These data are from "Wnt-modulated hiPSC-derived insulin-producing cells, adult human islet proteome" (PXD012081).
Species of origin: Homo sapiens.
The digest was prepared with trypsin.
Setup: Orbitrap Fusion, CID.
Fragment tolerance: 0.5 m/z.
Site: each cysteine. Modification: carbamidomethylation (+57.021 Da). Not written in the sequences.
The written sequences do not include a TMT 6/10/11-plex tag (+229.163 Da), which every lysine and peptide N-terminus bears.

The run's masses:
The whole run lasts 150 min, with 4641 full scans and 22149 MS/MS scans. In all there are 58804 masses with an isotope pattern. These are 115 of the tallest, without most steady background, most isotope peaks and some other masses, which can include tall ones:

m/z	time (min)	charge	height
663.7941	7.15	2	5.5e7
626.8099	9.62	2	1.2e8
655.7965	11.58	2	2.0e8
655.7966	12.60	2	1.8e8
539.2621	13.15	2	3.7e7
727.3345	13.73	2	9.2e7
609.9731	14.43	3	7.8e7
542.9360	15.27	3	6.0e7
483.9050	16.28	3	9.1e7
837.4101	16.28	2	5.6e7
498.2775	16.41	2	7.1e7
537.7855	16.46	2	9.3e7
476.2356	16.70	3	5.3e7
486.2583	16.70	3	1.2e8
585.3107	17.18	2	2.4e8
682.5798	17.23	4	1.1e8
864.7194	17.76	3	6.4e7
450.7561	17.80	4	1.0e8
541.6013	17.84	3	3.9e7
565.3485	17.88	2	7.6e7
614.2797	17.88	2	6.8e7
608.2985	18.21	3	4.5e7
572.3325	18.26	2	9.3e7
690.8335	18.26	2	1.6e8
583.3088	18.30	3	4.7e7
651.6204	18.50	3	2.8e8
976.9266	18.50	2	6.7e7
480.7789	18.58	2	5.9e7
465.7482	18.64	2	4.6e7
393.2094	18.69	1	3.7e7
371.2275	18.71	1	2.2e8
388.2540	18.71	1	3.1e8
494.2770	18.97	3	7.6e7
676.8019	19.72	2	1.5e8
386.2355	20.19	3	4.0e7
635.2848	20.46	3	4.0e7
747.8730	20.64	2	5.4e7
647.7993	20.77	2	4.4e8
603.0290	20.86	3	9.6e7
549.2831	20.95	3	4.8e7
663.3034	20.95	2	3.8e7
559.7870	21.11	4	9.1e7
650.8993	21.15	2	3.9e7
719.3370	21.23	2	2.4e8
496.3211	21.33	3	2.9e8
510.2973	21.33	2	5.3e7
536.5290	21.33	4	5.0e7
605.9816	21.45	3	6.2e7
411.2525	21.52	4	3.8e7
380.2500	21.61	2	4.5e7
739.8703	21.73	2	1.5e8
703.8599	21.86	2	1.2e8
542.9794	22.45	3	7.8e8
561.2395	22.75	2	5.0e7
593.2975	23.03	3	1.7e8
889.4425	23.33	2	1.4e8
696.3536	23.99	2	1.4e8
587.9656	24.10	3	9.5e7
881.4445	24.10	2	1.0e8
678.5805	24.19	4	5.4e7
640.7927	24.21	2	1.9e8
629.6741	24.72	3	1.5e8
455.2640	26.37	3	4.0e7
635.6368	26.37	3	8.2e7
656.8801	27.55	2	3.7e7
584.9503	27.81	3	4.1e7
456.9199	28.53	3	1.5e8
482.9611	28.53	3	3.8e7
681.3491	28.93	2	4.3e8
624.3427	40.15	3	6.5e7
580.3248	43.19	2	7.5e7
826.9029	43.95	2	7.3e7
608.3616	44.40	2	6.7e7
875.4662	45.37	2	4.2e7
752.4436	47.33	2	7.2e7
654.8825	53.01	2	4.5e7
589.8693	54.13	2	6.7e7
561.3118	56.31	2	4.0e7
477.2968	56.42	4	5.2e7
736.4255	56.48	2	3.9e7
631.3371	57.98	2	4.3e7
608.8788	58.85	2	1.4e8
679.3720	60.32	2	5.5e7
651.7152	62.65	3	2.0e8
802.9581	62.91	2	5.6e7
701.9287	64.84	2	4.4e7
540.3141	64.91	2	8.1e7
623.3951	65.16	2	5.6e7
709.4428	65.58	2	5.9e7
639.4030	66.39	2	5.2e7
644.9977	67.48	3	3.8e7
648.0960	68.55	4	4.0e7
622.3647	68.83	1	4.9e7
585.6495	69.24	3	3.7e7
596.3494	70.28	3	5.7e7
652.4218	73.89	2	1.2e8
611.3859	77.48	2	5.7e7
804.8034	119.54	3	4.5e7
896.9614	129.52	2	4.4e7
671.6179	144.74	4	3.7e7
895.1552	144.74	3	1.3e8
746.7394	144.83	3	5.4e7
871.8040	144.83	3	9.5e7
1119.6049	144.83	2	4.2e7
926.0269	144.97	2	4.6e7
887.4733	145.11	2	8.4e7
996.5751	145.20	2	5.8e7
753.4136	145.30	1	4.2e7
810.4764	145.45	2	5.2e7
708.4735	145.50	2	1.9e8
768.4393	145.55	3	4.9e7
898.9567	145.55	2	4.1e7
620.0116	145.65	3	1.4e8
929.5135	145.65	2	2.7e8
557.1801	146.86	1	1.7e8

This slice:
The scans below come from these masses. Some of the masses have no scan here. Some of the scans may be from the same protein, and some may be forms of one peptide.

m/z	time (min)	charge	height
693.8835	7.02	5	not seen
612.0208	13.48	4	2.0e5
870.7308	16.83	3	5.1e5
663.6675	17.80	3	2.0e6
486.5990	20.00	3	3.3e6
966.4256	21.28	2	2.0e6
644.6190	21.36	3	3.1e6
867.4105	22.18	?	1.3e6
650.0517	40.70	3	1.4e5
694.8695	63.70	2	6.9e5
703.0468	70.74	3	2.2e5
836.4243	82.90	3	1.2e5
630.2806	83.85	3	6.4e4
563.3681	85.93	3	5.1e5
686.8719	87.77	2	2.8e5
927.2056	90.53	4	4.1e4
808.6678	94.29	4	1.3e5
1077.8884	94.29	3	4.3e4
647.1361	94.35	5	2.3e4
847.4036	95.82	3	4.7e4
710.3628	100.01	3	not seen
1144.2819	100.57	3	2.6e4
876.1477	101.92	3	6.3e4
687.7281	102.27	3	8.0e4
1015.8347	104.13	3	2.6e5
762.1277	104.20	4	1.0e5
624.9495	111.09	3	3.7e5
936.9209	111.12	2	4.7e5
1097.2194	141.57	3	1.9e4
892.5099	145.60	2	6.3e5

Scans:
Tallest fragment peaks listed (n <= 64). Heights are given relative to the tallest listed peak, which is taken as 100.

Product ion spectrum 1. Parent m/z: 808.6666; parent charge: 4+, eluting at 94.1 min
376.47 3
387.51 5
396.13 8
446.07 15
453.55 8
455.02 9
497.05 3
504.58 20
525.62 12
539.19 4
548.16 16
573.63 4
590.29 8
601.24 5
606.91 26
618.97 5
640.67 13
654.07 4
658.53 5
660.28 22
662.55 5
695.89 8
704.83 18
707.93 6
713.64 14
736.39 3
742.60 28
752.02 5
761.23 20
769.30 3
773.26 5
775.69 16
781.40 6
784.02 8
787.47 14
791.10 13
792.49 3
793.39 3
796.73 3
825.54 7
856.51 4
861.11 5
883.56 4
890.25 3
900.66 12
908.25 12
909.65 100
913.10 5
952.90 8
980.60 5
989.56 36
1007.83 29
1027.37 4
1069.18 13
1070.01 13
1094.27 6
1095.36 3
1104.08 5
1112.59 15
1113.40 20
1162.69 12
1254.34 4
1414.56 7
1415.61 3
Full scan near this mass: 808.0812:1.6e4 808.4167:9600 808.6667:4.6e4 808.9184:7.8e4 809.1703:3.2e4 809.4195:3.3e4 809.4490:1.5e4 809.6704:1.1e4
Possible sequences:
1) EFTTTVVSCCPAELQTEGSN[+0.9840]GKK	95%
Explained peaks: y11++ 825.54, y12++ +A 861.11, y14++ +CP 989.56, y14+++ 660.28, y15++ +C 1069.18, y16++ +S 1113.40, y16+++ 742.60, y17++ +V 1162.69, b6+ 908.25, b8+ +VS 1094.27, b9+ +C 1254.34, b10+ +C 1414.56, b13++ +PAE 856.51, b16++ +LQT 1027.37, y3-NH3+ 773.26, b6-H2O+ 890.25, b3+ or y13+++ 606.91, y13++ or y21+++ 909.65, b8+ iso1 1095.36, b10+ iso1 1415.61

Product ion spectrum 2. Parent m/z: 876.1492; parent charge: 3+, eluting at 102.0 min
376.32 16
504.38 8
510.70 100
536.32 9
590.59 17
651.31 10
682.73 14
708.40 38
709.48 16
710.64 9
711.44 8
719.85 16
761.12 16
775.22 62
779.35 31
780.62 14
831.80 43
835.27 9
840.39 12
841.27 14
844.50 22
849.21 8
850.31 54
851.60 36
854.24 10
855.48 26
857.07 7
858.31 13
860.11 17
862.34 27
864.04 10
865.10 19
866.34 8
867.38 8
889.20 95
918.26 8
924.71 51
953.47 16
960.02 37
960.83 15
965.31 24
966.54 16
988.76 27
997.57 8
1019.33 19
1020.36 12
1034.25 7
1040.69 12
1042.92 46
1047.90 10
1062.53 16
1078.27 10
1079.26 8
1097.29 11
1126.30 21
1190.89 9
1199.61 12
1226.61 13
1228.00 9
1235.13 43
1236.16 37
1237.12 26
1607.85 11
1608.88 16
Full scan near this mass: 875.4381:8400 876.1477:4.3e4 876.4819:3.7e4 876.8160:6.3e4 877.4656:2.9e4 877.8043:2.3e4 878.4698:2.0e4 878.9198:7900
Possible sequences:
1) GFIKDCPSGQLDAAGFQK	99%
Explained peaks: y1+ +K 376.32, y2+ +Q 504.38, y3+ +F 651.31, y4+ +G 708.40, y5+ +A 779.35, y6+ +A 850.31, y7+ +D 965.31, y8+ +L 1078.27, y13+ 1607.85, y14++ +D 862.34, y15++ +K 1040.69, y16++ +I 1097.29, b5+ 1019.33, b5++ 510.70, b6++ +C 590.59, b10++ 775.22, b11++ +L 831.80, b12++ +D 889.20, b13++ +A 924.71, b14++ +A 960.02, b15++ +G 988.76, b16++ +F 1062.53, b17++ +Q 1126.30, y4+ iso1 709.48, b5+ iso1 1020.36, y8+ iso1 1079.26

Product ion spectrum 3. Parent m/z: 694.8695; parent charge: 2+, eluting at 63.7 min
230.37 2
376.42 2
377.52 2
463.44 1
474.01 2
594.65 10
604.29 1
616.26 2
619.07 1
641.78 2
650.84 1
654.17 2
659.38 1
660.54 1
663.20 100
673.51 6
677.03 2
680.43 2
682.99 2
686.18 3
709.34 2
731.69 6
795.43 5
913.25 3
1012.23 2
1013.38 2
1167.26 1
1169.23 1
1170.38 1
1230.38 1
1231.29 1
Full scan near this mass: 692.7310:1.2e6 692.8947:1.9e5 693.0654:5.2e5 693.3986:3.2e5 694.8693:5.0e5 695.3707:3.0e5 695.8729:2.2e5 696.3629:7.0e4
Possible sequences:
1) M[+15.9949]VGFDMSK	90%
Explained peaks: y1+ +K 376.42, y3+ +MS 594.65, b4+ 680.43, b5+ +D 795.43, prec-H2O++ 686.18

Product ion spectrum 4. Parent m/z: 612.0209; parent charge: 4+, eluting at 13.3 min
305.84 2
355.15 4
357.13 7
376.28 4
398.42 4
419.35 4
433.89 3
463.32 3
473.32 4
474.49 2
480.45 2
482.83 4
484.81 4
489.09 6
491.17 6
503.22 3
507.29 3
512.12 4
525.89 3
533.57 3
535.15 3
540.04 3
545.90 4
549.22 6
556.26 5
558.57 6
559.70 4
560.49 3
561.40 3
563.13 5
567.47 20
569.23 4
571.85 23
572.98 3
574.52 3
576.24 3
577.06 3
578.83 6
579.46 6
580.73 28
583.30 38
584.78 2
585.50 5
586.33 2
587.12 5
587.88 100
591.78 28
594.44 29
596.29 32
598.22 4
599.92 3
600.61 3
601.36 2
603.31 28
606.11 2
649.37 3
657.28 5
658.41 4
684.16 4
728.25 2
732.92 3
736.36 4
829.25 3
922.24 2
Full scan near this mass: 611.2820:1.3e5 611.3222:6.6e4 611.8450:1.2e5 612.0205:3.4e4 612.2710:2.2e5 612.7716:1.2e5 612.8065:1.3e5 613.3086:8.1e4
Possible sequences:
1) ENHGQADHS[+79.9663]PSM[+15.9949]TATHFPR	80%
2) ENHGQADHSPS[+79.9663]M[+15.9949]TATHFPR	10%
The doubt is over which residue is modified.
Explained peaks (best match): y3+ +FPR 419.35, y4+ +H 556.26, y5+ +T 657.28, y10++ 580.73, b2+ +EN 473.32, y10-H2O++ 571.85, b9-H3PO4++ 594.44, b13-H2O+++ 567.47, prec-H3PO4++++ 587.88

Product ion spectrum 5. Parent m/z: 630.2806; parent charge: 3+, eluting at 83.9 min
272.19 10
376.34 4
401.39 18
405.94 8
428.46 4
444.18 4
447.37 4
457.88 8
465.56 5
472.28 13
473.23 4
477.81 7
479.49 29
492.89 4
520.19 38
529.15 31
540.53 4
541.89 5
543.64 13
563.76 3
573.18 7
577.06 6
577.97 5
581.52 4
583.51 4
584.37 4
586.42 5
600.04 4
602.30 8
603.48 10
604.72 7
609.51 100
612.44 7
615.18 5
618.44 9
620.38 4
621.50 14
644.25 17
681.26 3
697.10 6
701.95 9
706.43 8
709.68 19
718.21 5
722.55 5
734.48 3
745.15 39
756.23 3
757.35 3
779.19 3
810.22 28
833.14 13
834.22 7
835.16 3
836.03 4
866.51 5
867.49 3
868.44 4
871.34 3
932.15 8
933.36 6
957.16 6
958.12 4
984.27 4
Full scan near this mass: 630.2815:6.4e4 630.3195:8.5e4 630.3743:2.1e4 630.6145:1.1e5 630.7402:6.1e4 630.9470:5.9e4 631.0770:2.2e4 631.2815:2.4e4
Possible sequences:
1) CCM[+15.9949]LFVDDMAEPR	99%
Explained peaks: y2+ +PR 272.19, y3+ +E 401.39, y4+ +A 472.28, y5+ +M 603.48, y6+ +D 718.21, y7+ +D 833.14, b4+ 810.22, b5++ +F 479.49, b6++ +V 529.15, b8++ +DD 644.25, b9++ +M 709.68, b10++ +A 745.15, y8-H2O++ 457.88, b6-H2O++ 520.19, y4+ iso1 473.23, y7+ iso1 834.22

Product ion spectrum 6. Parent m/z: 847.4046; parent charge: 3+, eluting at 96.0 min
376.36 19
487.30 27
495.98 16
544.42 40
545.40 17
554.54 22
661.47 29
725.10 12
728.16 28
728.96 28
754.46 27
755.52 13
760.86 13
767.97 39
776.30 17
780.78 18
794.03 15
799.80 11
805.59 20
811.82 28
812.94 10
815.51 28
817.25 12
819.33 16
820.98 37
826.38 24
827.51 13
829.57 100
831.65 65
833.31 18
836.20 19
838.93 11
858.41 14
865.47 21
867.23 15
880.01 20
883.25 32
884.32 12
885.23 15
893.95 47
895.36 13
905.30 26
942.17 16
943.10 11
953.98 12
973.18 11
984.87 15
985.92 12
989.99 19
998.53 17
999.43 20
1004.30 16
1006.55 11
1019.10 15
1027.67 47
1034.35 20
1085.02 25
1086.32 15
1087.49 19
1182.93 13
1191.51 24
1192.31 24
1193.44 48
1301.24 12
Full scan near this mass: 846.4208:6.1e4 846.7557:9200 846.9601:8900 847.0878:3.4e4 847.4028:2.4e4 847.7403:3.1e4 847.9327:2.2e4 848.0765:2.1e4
Possible sequences:
1) AADCEVEQWDSDEPIPAK with a sodium ion in place of a proton (+21.982 Da) (unlocalised)	90%
Explained peaks: y1+ +K 376.36, y3+ +PA 544.42, y5+ +PI 754.46, y12++ 833.31, y13++ +V 883.25, y15++ +CE 1027.67, y16++ +D 1085.02, b3+ +AAD 487.30, b5+ +CE 776.30, b7+ +VE 1004.30, b11++ 760.86, b13++ +DE[+21.9819] 893.95, y3+ iso1 545.40, y5+ iso1 755.52

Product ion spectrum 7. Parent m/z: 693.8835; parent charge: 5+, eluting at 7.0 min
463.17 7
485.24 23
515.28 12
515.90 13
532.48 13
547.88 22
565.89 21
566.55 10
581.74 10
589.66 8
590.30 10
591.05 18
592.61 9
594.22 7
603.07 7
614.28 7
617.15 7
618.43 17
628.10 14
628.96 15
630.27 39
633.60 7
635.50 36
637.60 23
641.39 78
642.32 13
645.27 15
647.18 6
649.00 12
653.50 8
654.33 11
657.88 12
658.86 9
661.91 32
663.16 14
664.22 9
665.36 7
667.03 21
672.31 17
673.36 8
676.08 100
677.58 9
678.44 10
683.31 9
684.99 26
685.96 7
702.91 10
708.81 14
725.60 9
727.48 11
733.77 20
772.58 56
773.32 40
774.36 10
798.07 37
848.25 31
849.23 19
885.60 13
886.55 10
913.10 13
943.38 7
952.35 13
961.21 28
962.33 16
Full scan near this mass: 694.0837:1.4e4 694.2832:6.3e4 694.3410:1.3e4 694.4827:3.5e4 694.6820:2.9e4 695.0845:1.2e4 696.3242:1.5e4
Possible sequences:
1) CSCHGHSEACEPETGACQGCQHHTEGPR	90%
Explained peaks: y14++ 798.07, y15++ +T 848.25, y16++ +E 913.10, y17+++ +P 641.39, y8-H2O+ 943.38

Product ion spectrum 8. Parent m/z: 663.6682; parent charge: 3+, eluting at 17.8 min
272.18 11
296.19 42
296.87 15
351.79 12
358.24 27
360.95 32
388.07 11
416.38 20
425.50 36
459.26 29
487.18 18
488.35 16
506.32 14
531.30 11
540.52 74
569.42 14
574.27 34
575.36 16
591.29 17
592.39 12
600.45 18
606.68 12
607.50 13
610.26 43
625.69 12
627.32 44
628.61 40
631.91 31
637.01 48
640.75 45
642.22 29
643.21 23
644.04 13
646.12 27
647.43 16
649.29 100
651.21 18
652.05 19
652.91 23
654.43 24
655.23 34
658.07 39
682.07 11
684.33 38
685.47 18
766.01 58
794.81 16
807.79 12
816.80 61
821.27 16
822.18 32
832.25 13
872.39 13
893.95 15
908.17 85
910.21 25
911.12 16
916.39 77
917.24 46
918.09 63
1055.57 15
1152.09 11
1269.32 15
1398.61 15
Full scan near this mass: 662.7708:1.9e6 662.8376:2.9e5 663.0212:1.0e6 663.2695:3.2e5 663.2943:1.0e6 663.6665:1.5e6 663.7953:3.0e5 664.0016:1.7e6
Possible sequences:
1) QTPAGPETEEEPYRR	99%
Explained peaks: y4+ 591.29, y4++ 296.19, y6++ +EE 425.50, y8++ +TE 540.52, y11++ +GPE 682.07, y13++ +PA 766.01, y14++ +T 816.80, b1+ +Q 358.24, b2+ +T 459.26, b4+ +PA 627.32, b5+ +G 684.33, b8++ +PET 506.32, b11+ +EEE 1398.61, b14++ +PYR 908.17, y8-H2O++ 531.30, b4-NH3+ 610.26, y5++ or y8+++ 360.95, b5+ iso1 685.47

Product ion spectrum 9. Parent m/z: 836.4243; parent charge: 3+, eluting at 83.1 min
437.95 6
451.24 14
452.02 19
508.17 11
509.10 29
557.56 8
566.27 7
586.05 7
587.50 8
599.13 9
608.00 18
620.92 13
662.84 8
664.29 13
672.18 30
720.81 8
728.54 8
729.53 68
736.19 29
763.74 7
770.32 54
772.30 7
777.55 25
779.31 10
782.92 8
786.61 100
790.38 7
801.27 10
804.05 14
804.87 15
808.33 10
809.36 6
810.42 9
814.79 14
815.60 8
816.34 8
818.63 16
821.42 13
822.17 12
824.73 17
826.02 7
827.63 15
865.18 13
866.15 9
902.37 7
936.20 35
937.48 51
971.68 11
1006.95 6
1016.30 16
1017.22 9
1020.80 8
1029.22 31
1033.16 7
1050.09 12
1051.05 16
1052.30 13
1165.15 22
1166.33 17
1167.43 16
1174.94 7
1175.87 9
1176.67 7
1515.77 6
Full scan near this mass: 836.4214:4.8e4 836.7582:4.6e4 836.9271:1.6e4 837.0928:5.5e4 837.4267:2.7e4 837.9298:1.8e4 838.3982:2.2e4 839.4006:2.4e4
Possible sequences:
1) KWENPTQNN[+0.9840]AGLEDFER	50%
2) KWENPTQN[+0.9840]NAGLEDFER	35%
3) KWEN[+0.9840]PTQNNAGLEDFER	5%
The doubt is over which residue is modified.
Explained peaks (best match): y6+ 808.33, y7+ +G 865.18, y8+ +A 936.20, y9+ +N[+0.9840] 1051.05, y10+ +N 1165.15, b3+ +KWE 902.37, b4+ +N 1016.30, b6++ +PT 608.00, b8++ +QN 728.54, b9++ +N[+0.9840] 786.61, b10++ +A 822.17, b13++ +GLE 971.68, b14++ +D 1029.22, y9-H2O+ 1033.16, y6+ iso1 809.36, b4+ iso1 1017.22, y10+ iso1 1166.33

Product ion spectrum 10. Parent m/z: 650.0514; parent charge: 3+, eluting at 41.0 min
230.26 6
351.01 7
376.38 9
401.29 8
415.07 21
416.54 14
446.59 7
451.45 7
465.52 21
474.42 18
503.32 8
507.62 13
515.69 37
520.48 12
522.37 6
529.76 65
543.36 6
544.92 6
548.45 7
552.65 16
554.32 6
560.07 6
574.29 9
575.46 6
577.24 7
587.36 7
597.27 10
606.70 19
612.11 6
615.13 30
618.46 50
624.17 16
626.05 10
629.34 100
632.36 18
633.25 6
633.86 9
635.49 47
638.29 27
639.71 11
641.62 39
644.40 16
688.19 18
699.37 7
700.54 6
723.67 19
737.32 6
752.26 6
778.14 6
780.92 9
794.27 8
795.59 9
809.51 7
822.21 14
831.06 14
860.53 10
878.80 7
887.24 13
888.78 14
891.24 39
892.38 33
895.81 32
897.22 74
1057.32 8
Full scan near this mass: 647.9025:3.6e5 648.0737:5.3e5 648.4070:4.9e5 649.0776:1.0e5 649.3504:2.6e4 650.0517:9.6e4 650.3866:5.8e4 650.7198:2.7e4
Possible sequences: unknown

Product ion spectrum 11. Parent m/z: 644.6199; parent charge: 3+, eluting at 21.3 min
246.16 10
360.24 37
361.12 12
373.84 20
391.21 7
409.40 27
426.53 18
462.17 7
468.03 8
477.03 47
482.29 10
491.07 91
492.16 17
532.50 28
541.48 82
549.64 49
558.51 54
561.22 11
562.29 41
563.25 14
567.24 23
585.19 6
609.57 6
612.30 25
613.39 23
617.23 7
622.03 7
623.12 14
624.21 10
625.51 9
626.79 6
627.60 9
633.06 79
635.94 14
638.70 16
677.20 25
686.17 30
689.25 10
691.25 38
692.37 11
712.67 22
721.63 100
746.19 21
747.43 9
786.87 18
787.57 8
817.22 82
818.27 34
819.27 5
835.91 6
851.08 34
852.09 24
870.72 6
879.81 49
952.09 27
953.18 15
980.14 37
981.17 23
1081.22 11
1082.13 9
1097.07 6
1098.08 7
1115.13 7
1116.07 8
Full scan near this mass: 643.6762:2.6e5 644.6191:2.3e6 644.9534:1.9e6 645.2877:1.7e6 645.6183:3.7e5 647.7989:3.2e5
Possible sequences:
1) ESDQGAYTCEAMNAR	99%
Explained peaks: y3+ +NAR 360.24, y4+ +M 491.07, y5+ +A 562.29, y6+ +E 691.25, y7+ +C 851.08, y7++ 426.53, y8+ +T 952.09, y8++ 477.03, y9+ +Y 1115.13, y9++ 558.51, y11++ +GA 622.03, y14++ +SDQ 787.57, b3+ +ESD 561.22, b4+ +Q 689.25, b5+ +G 746.19, b6+ +A 817.22, b7+ +Y 980.14, b8+ +T 1081.22, b8++ 541.48, b11++ +CEA 721.63, b12++ +M 786.87, b14++ +NA 879.81, b9-H2O++ 612.30, y2+ or y4++ 246.16, y12++ or b10++ 686.17, prec-H2O+++ 638.70, y3+ iso1 361.12, y4+ iso1 492.16, y5+ iso1 563.25, y6+ iso1 692.37, b6+ iso1 818.27, y7+ iso1 852.09, y8+ iso1 953.18, b7+ iso1 981.17, b8+ iso1 1082.13

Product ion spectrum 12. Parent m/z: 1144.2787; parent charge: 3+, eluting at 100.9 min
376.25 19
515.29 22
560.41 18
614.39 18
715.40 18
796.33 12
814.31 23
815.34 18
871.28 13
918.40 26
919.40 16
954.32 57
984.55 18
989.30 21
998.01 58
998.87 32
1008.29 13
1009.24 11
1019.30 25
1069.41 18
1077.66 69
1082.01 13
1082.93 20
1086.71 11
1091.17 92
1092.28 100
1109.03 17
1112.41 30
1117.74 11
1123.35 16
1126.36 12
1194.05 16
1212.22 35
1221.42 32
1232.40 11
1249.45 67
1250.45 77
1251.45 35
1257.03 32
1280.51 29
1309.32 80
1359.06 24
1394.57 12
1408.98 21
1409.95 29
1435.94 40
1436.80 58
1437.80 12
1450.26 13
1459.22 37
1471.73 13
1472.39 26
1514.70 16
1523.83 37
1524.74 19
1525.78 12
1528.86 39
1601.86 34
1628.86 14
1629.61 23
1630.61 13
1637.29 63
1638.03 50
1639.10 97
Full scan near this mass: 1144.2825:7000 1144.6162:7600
Possible sequences: not identified

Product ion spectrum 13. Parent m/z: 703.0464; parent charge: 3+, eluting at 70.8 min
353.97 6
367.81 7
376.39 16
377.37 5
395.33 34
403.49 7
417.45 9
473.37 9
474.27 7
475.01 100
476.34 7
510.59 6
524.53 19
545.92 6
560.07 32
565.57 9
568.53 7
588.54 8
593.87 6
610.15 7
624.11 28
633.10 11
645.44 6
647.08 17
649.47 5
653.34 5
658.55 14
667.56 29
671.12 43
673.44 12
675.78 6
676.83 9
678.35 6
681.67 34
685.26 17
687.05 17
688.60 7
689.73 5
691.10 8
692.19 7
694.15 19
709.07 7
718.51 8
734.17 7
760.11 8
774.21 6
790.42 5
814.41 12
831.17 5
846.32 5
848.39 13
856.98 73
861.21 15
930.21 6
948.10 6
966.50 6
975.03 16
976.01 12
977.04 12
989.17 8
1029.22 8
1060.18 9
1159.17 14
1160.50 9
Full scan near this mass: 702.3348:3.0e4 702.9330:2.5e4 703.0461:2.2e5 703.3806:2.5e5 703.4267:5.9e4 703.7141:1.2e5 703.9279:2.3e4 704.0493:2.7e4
Possible sequences:
1) KFVDVAQSTYDYGR	99%
Explained peaks: y3+ +YGR 395.33, y6+ +TYD 774.21, y7+ +S 861.21, y8+ +Q 989.17, y9+ +A 1060.18, y10+ +V 1159.17, y12++ +VD 687.05, b2++ +KF 367.81, b3++ +V 417.45, b4++ +D 475.01, b5++ +V 524.53, b6++ +A 560.07, b7++ +Q 624.11, b8++ +S 667.56, b11++ +TYD 856.98, b8-H2O++ 658.55

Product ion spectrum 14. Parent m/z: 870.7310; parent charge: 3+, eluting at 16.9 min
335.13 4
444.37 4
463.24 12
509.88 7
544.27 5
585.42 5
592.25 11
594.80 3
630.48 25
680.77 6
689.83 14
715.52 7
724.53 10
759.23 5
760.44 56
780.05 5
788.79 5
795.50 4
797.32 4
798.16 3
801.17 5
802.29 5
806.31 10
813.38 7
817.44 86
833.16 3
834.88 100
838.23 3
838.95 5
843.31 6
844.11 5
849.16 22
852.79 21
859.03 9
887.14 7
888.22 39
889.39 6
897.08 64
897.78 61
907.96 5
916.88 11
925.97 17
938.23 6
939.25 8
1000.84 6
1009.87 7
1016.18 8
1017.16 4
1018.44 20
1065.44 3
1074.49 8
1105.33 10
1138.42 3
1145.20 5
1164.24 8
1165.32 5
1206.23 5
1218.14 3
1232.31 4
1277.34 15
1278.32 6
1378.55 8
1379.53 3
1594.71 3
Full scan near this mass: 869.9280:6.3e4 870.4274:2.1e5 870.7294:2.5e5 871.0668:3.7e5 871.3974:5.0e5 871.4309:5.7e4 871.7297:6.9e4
Possible sequences:
1) GQESQQMSTATSEQAGPAEQCR	99%
Explained peaks: y2+ +CR 335.13, y3+ +Q 463.24, y4+ +E 592.25, y6+ +PA 760.44, y7+ +G 817.44, y8+ +A 888.22, y9+ +Q 1016.18, y11+ +SE 1232.31, b3+ +GQE 544.27, b5+ +SQ 759.23, b7+ +QM 1018.44, b8+ +S 1105.33, b10+ +TA 1277.34, b11+ +T 1378.55, b11++ 689.83, b13+ +SE 1594.71, b15++ +QA 897.08, b16++ +G 925.97, b18++ +PA 1009.87, b19++ +E 1074.49, b20++ +Q 1138.42, b11-H2O++ 680.77, b12-H2O++ 724.53, b14-H2O++ 852.79, b16-H2O++ 916.88, b19-H2O++ 1065.44, y8+ iso1 889.39, y9+ iso1 1017.16, b10+ iso1 1278.32, b11+ iso1 1379.53

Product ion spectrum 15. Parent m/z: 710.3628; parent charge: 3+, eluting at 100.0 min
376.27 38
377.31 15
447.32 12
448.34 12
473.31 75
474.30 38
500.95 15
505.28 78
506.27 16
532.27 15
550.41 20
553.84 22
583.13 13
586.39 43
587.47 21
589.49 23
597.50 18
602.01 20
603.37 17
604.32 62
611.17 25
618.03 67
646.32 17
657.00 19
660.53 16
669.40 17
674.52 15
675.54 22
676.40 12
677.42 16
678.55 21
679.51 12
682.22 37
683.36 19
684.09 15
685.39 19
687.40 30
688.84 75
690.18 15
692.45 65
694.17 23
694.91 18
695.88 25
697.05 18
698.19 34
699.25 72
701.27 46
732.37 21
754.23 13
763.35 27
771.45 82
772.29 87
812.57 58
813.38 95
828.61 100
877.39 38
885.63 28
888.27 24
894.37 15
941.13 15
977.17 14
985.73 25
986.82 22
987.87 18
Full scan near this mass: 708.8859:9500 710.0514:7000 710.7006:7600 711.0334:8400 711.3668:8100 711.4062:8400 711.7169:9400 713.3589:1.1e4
Possible sequences:
1) QSFM[+15.9949]FYGAGYQVEK	90%
Explained peaks: y1+ +K 376.27, y2+ +E 505.28, y3+ +V 604.32, y4+ +Q 732.37, y10++ 695.88, b7++ 553.84, b8++ +A 589.49, b9++ +G 618.03, b10++ +Y 699.25, b11++ +Q 763.35, b12++ +V 813.38, b13++ +E 877.39, y2+ iso1 506.27

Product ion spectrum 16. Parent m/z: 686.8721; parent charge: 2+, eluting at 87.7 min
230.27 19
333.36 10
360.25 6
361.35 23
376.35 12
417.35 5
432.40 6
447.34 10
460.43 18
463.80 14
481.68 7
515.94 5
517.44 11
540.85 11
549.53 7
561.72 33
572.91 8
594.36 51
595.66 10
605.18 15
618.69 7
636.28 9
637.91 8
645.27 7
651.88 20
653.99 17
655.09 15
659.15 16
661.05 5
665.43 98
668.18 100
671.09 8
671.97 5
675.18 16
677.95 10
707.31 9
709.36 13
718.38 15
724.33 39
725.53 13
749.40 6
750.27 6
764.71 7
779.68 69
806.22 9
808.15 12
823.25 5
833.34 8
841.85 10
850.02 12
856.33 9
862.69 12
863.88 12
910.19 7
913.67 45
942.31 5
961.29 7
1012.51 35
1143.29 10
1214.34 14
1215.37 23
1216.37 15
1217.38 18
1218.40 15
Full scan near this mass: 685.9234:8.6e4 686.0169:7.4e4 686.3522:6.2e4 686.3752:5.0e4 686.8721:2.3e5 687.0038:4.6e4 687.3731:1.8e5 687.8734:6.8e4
Compared with scan 3, this peptide measures about 15.99 Da lighter. Recurring here: scan 3's y1+ and y3+. Moved by the same mass: that scan's b5+ to 779.68.
Possible sequences:
1) MVGFDMSK	99%
Explained peaks: y1+ +K 376.35, y3+ +MS 594.36, y4+ +D 709.36, y5+ +F 856.33, y6+ +G 913.67, y7+ +V 1012.51, b1+ +M 361.35, b2+ +V 460.43, b3+ +G 517.44, b5+ +FD 779.68, a1+ 333.36, a2+ 432.40, prec-H2O++ 677.95

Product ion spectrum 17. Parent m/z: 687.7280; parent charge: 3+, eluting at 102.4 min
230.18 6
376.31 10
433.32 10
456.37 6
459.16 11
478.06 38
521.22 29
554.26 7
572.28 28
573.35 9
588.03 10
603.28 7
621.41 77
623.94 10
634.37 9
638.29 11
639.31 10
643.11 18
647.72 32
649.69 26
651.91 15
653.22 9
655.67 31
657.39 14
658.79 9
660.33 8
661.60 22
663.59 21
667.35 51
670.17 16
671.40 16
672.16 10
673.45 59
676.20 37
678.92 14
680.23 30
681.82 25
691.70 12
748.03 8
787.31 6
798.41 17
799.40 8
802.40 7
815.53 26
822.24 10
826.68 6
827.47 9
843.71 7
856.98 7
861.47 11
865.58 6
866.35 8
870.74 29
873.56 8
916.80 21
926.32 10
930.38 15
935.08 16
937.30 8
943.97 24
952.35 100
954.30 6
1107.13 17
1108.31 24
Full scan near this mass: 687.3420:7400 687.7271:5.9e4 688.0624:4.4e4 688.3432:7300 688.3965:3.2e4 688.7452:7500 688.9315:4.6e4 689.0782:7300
Possible sequences:
1) TQILLRPGASDLTGSFR	99%
Explained peaks: y6+ 680.23, y15++ 802.40, y16++ +Q 866.35, b2+ +TQ 459.16, b2++ 230.18, b3+ +I 572.28, b5+ +LL 798.41, b6++ +R 478.06, b12++ 748.03, b16++ 943.97, y16-H2O++ 856.98, b4-H2O+ 667.35, b15-H2O++ 861.47, b16-H2O++ 935.08, prec-H2O+++ 681.82, b3+ iso1 573.35, b5+ iso1 799.40

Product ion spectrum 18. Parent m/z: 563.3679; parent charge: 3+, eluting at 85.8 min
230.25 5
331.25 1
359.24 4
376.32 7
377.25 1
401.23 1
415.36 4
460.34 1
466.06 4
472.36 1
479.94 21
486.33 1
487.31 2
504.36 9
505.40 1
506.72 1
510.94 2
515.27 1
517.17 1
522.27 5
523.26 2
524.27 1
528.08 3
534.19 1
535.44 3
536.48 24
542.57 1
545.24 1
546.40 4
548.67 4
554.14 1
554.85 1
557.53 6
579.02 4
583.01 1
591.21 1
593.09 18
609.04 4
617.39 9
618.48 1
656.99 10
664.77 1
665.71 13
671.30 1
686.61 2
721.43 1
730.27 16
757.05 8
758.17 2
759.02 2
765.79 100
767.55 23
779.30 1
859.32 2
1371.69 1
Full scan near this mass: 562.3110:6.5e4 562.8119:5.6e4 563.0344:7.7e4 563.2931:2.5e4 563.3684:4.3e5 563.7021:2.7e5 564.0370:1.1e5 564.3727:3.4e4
Possible sequences:
1) ELKELIQK	45%
2) ELKELLQK	45%
3) IEKELLQK	5%
Explained peaks (best match): y1+ +K 376.32, y2+ +Q 504.36, y3+ +I 617.39, y6++ +KEL 609.04, y7++ +L 665.71, b1+ +E 359.24, b3++ +LK 415.36, b4++ +E 479.94, b5++ +L 536.48, b6++ +I 593.09, y2-NH3+ 487.31, prec-H2O+++ 557.53, y1+ iso1 377.25, y2+ iso1 505.40, y3+ iso1 618.48

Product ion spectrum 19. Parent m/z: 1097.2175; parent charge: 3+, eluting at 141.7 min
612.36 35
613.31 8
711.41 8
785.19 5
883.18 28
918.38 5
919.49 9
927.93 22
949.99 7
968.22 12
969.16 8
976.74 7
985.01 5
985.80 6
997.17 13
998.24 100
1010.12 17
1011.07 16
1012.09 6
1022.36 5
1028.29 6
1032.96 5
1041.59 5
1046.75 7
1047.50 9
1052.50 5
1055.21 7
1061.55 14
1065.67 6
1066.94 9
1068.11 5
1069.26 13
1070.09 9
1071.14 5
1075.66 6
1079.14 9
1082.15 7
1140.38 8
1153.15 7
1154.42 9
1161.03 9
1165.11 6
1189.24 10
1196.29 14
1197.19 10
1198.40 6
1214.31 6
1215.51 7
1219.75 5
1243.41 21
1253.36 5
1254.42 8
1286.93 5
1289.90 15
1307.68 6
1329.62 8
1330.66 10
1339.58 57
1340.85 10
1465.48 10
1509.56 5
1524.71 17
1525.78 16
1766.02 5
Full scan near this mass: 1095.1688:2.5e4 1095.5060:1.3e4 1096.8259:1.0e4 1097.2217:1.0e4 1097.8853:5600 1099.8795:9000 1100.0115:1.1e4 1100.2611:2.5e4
Possible sequences:
1) M[+15.9949]SVYNAVGEGPSSPPQEVFVGEAVPTAAPR with an M+1 precursor	65%
2) M[+15.9949]SVYNAVGEGPSSPPQ[+0.9840]EVFVGEAVPTAAPR	15%
3) M[+15.9949]SVYN[+0.9840]AVGEGPSSPPQEVFVGEAVPTAAPR	5%
Either deamidation, or the instrument picked a heavier isotope.
Explained peaks (best match): y6+ 612.36, y7+ +V 711.41, y10+ +GEA 968.22, y12+ +FV 1214.31, y21++ 1046.75, b7+ 1010.12, b9+ +GE 1196.29, b10+ +G 1253.36, b13+ +PSS 1524.71, b20++ 1161.03, b23++ +GEA 1289.90, b24++ +V 1339.58, y17++ or a6+ 883.18, b21++ or y24++ 1189.24, y6+ iso1 613.31, y10+ iso1 969.16, b9+ iso1 1197.19, b13+ iso1 1525.78

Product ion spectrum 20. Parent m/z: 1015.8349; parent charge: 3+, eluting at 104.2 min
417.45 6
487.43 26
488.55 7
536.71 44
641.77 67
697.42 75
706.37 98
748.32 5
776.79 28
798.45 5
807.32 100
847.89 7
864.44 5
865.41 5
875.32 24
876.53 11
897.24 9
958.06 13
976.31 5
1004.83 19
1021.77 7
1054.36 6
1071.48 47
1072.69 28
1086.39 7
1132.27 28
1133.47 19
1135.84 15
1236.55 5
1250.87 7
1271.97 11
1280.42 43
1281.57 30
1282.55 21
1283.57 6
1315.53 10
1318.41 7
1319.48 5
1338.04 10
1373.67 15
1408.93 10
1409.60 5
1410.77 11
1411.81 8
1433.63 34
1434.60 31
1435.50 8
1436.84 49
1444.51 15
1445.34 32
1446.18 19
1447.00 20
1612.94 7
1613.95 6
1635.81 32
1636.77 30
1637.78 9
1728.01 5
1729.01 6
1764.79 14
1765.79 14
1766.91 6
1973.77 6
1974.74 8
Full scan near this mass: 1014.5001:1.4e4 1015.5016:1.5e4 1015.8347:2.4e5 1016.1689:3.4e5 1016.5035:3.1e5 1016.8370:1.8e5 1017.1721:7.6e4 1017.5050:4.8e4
Compared with scan 6, this peptide measures about 505.29 Da heavier. Shared peaks include that scan's b3+. Moved by the same mass, divided by the ion's charge: scan 6's y12++ to 1086.39 (y16++ here), y13++ to 1135.84 (y17++ here), y15++ to 1280.42 (y19++ here), y16++ to 1338.04 (y20++ here).
Possible sequences:
1) AADCEVEQWDSDEPIPAKELER	99%
Explained peaks: y3+ +LER 417.45, y7+ 1071.48, y7++ 536.71, y9++ +PI 641.77, y10+ +E 1410.77, y10++ 706.37, y12+ +SD 1612.94, y12++ 807.32, y13+ +D 1728.01, y13++ 864.44, y15++ +QW 1021.77, y16++ +E 1086.39, y17++ +V 1135.84, y19++ +CE 1280.42, y20++ +D 1338.04, b3+ +AAD 487.43, b6+ +CEV 875.32, b9+ +EQW 1318.41, b10+ +D 1433.63, b12+ +SD 1635.81, b13+ +E 1764.79, b15+ +PI 1974.74, b18++ +PAK 1250.87, b19++ +E 1315.53, a5+ 748.32, b3+ iso1 488.55, b9+ iso1 1319.48, y10+ iso1 1411.81, b10+ iso1 1434.60, y12+ iso1 1613.95, b12+ iso1 1636.77, y13+ iso1 1729.01, b13+ iso1 1765.79

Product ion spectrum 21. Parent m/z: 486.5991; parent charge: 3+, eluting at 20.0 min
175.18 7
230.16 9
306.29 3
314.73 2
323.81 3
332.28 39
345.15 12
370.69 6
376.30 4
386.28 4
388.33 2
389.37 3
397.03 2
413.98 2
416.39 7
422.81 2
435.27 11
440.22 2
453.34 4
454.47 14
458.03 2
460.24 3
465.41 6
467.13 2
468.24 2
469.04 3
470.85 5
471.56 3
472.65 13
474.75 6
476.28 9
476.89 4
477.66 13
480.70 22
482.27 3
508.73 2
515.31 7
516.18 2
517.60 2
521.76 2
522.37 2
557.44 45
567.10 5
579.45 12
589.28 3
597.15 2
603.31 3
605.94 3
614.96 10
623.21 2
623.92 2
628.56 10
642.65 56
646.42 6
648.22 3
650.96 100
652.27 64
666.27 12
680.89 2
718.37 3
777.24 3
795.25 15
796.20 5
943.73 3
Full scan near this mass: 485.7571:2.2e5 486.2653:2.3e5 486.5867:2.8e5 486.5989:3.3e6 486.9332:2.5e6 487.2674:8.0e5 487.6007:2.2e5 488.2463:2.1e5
Possible sequences:
1) DAYSEMKR	99%
Explained peaks: y1+ +R 175.18, y3++ +MK 332.28, y4++ +E 397.03, y6++ +YS 521.76, y7++ +A 557.44, b1+ +D 345.15, b2+ +A 416.39, b3+ +Y 579.45, b4+ +S 666.27, b5+ +E 795.25, b7++ +MK 642.65, y3-NH3+ 646.42, prec-H2O+++ 480.70, b5+ iso1 796.20

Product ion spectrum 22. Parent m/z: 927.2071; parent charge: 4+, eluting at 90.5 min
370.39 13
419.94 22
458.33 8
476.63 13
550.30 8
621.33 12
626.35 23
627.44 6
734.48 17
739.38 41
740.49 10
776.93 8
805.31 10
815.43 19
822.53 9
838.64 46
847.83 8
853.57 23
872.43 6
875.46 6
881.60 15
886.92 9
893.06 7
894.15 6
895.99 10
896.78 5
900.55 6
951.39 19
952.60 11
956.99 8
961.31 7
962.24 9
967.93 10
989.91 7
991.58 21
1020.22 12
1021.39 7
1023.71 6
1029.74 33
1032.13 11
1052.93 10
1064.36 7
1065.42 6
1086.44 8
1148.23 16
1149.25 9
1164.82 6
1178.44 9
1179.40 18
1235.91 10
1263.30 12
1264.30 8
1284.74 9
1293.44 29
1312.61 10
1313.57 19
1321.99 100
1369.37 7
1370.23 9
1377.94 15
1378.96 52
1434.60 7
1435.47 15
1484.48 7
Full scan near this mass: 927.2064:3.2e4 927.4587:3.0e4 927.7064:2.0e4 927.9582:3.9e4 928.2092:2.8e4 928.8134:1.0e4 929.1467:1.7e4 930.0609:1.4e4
Possible sequences:
1) NNPAIVIIGNNGQIHYDHQN[+0.9840]DGASQALASCQR	75%
2) NNPAIVIIGNNGQIHYDHQNDGASQ[+0.9840]ALASCQR	5%
3) NNPAIVIIGNNGQIHYDHQ[+0.9840]NDGASQALASCQR	5%
The doubt is over which residue is modified.
Explained peaks (best match): y4+ 550.30, y5+ +A 621.33, y6+ +L 734.48, y7+ +A 805.31, y9+ +SQ 1020.22, y15++ 822.53, y17++ +YD 961.31, y18++ +H 1029.74, y19++ +I 1086.44, y21++ +GQ 1179.40, y23++ +NN 1293.44, y24++ +G 1321.99, y24+++ 881.60, y26++ +II 1434.60, y26+++ 956.99, y27++ +V 1484.48, y27+++ 989.91, b2+ +NN 458.33, b4+ +PA 626.35, b5+ +I 739.38, b5++ 370.39, b6+ +V 838.64, b6++ 419.94, b15++ 893.06, b17++ +YD 1032.13, b19++ +HQ 1164.82, b19+++ 776.93, b21+++ +N[+0.9840]D 853.57, b25+++ 967.93, b26+++ +A 991.58, b28+++ +LA 1052.93, y24-H2O++ 1312.61, y22++ or b10+ 1235.91, b4+ iso1 627.44, b5+ iso1 740.49, y9+ iso1 1021.39

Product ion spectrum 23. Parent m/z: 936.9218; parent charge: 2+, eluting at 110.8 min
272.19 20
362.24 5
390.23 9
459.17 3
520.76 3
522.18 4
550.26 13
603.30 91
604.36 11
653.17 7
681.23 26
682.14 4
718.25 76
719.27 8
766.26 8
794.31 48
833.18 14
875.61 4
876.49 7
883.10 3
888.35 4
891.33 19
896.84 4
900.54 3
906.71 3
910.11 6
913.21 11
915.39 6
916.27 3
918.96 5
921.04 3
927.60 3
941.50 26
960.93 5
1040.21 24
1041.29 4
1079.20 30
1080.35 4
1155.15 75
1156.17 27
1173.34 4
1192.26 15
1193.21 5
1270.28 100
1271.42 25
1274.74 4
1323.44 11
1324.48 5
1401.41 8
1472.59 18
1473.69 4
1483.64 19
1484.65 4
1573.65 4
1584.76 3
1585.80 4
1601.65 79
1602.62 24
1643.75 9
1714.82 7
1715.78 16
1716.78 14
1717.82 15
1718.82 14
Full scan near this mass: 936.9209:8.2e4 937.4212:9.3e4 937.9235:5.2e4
Against scan 5, this peptide measures about 15.99 Da lighter. The peaks in common include that scan's y2+, y5+, y6+ and y7+. Moved by the same mass: scan 5's b4+ to 794.31.
Possible sequences:
1) CCMLFVDDMAEPR	99%
Explained peaks: y2+ +PR 272.19, y5+ +MAE 603.30, y6+ +D 718.25, y7+ +D 833.18, y9+ +FV 1079.20, y10+ +L 1192.26, y11+ +M 1323.44, y12+ +C 1483.64, b1+ +C 390.23, b2+ +C 550.26, b3+ +M 681.23, b4+ +L 794.31, b5+ +F 941.50, b6+ +V 1040.21, b7+ +D 1155.15, b8+ +D 1270.28, b9+ +M 1401.41, b10+ +A 1472.59, b11+ +E 1601.65, y8-NH3+ 915.39, a1+ 362.24, a2+ 522.18, a3+ 653.17, a4+ 766.26, a5+ 913.21, a11+ 1573.65, y5+ iso1 604.36, b3+ iso1 682.14, y6+ iso1 719.27, y8-NH3+ iso1 916.27, b6+ iso1 1041.29, y9+ iso1 1080.35, b7+ iso1 1156.17, y10+ iso1 1193.21, b8+ iso1 1271.42, y11+ iso1 1324.48, b10+ iso1 1473.69, y12+ iso1 1484.65, b11+ iso1 1602.62

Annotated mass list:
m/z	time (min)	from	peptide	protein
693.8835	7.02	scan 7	CSCHGHSEACEPETGACQGCQHHTEGPR	HSPG2
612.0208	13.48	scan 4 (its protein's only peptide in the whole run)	ENHGQADHS[+79.9663]PSM[+15.9949]TATHFPR (site uncertain)	BARGIN (or a close relative) (rests on one peptide)
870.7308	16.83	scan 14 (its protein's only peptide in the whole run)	GQESQQMSTATSEQAGPAEQCR	BACH1 (rests on one peptide)
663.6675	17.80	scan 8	QTPAGPETEEEPYRR	MTX1
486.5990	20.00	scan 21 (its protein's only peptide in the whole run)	DAYSEMKR	TMEM35A (rests on one peptide)
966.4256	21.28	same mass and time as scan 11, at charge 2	ESDQGAYTCEAMNAR	HSPG2
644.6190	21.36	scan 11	ESDQGAYTCEAMNAR	HSPG2
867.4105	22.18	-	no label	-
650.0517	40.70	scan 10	no label	-
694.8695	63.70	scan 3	M[+15.9949]VGFDMSK	SCP2
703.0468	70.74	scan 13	KFVDVAQSTYDYGR	SESTD1
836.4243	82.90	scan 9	KWENPTQNN[+0.9840]AGLEDFER (site uncertain)	PRKACB
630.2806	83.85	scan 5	CCM[+15.9949]LFVDDMAEPR	CCAR2
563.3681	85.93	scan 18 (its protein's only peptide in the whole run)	ELKELIQK (I or L uncertain)	S100A3 (or a close relative) (rests on one peptide)
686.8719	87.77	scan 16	MVGFDMSK	SCP2
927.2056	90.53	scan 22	NNPAIVIIGNNGQIHYDHQN[+0.9840]DGASQALASCQR (site uncertain)	LMAN1
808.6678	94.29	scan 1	EFTTTVVSCCPAELQTEGSN[+0.9840]GKK	AARSD1
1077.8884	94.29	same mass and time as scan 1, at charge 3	EFTTTVVSCCPAELQTEGSN[+0.9840]GKK	AARSD1
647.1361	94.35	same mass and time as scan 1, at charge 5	EFTTTVVSCCPAELQTEGSN[+0.9840]GKK	AARSD1
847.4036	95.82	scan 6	AADCEVEQWDSDEPIPAK, carrying a sodium ion in place of a proton (+21.982 Da) at an undetermined site	GRHPR
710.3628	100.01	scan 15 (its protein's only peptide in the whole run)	QSFM[+15.9949]FYGAGYQVEK	TMPRSS2 (rests on one peptide)
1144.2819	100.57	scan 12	no label	-
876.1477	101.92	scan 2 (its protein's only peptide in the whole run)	GFIKDCPSGQLDAAGFQK	NCS1 (rests on one peptide)
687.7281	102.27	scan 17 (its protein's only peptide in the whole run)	TQILLRPGASDLTGSFR	DPM1 (rests on one peptide)
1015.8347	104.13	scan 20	AADCEVEQWDSDEPIPAKELER	GRHPR
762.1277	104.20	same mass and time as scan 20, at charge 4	AADCEVEQWDSDEPIPAKELER	GRHPR
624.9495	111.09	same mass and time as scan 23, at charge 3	CCMLFVDDMAEPR	CCAR2
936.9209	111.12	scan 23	CCMLFVDDMAEPR	CCAR2
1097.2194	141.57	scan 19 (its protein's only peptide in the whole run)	M[+15.9949]SVYNAVGEGPSSPPQEVFVGEAVPTAAPR with an M+1 precursor (uncertain)	SDK2 (rests on one peptide)
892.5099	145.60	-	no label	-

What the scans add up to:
- Scans 6 and 20: 2 peptides of Glyoxylate reductase/hydroxypyruvate reductase (GRHPR, Q9UBQ7). These scans cover residues 26-47 of its 328 residues.
- Scans 7 and 11: 2 peptides of Basement membrane-specific heparan sulfate proteoglycan core protein (HSPG2, P98160). These scans cover residues 471-485 and 1159-1186 of its 4391 residues.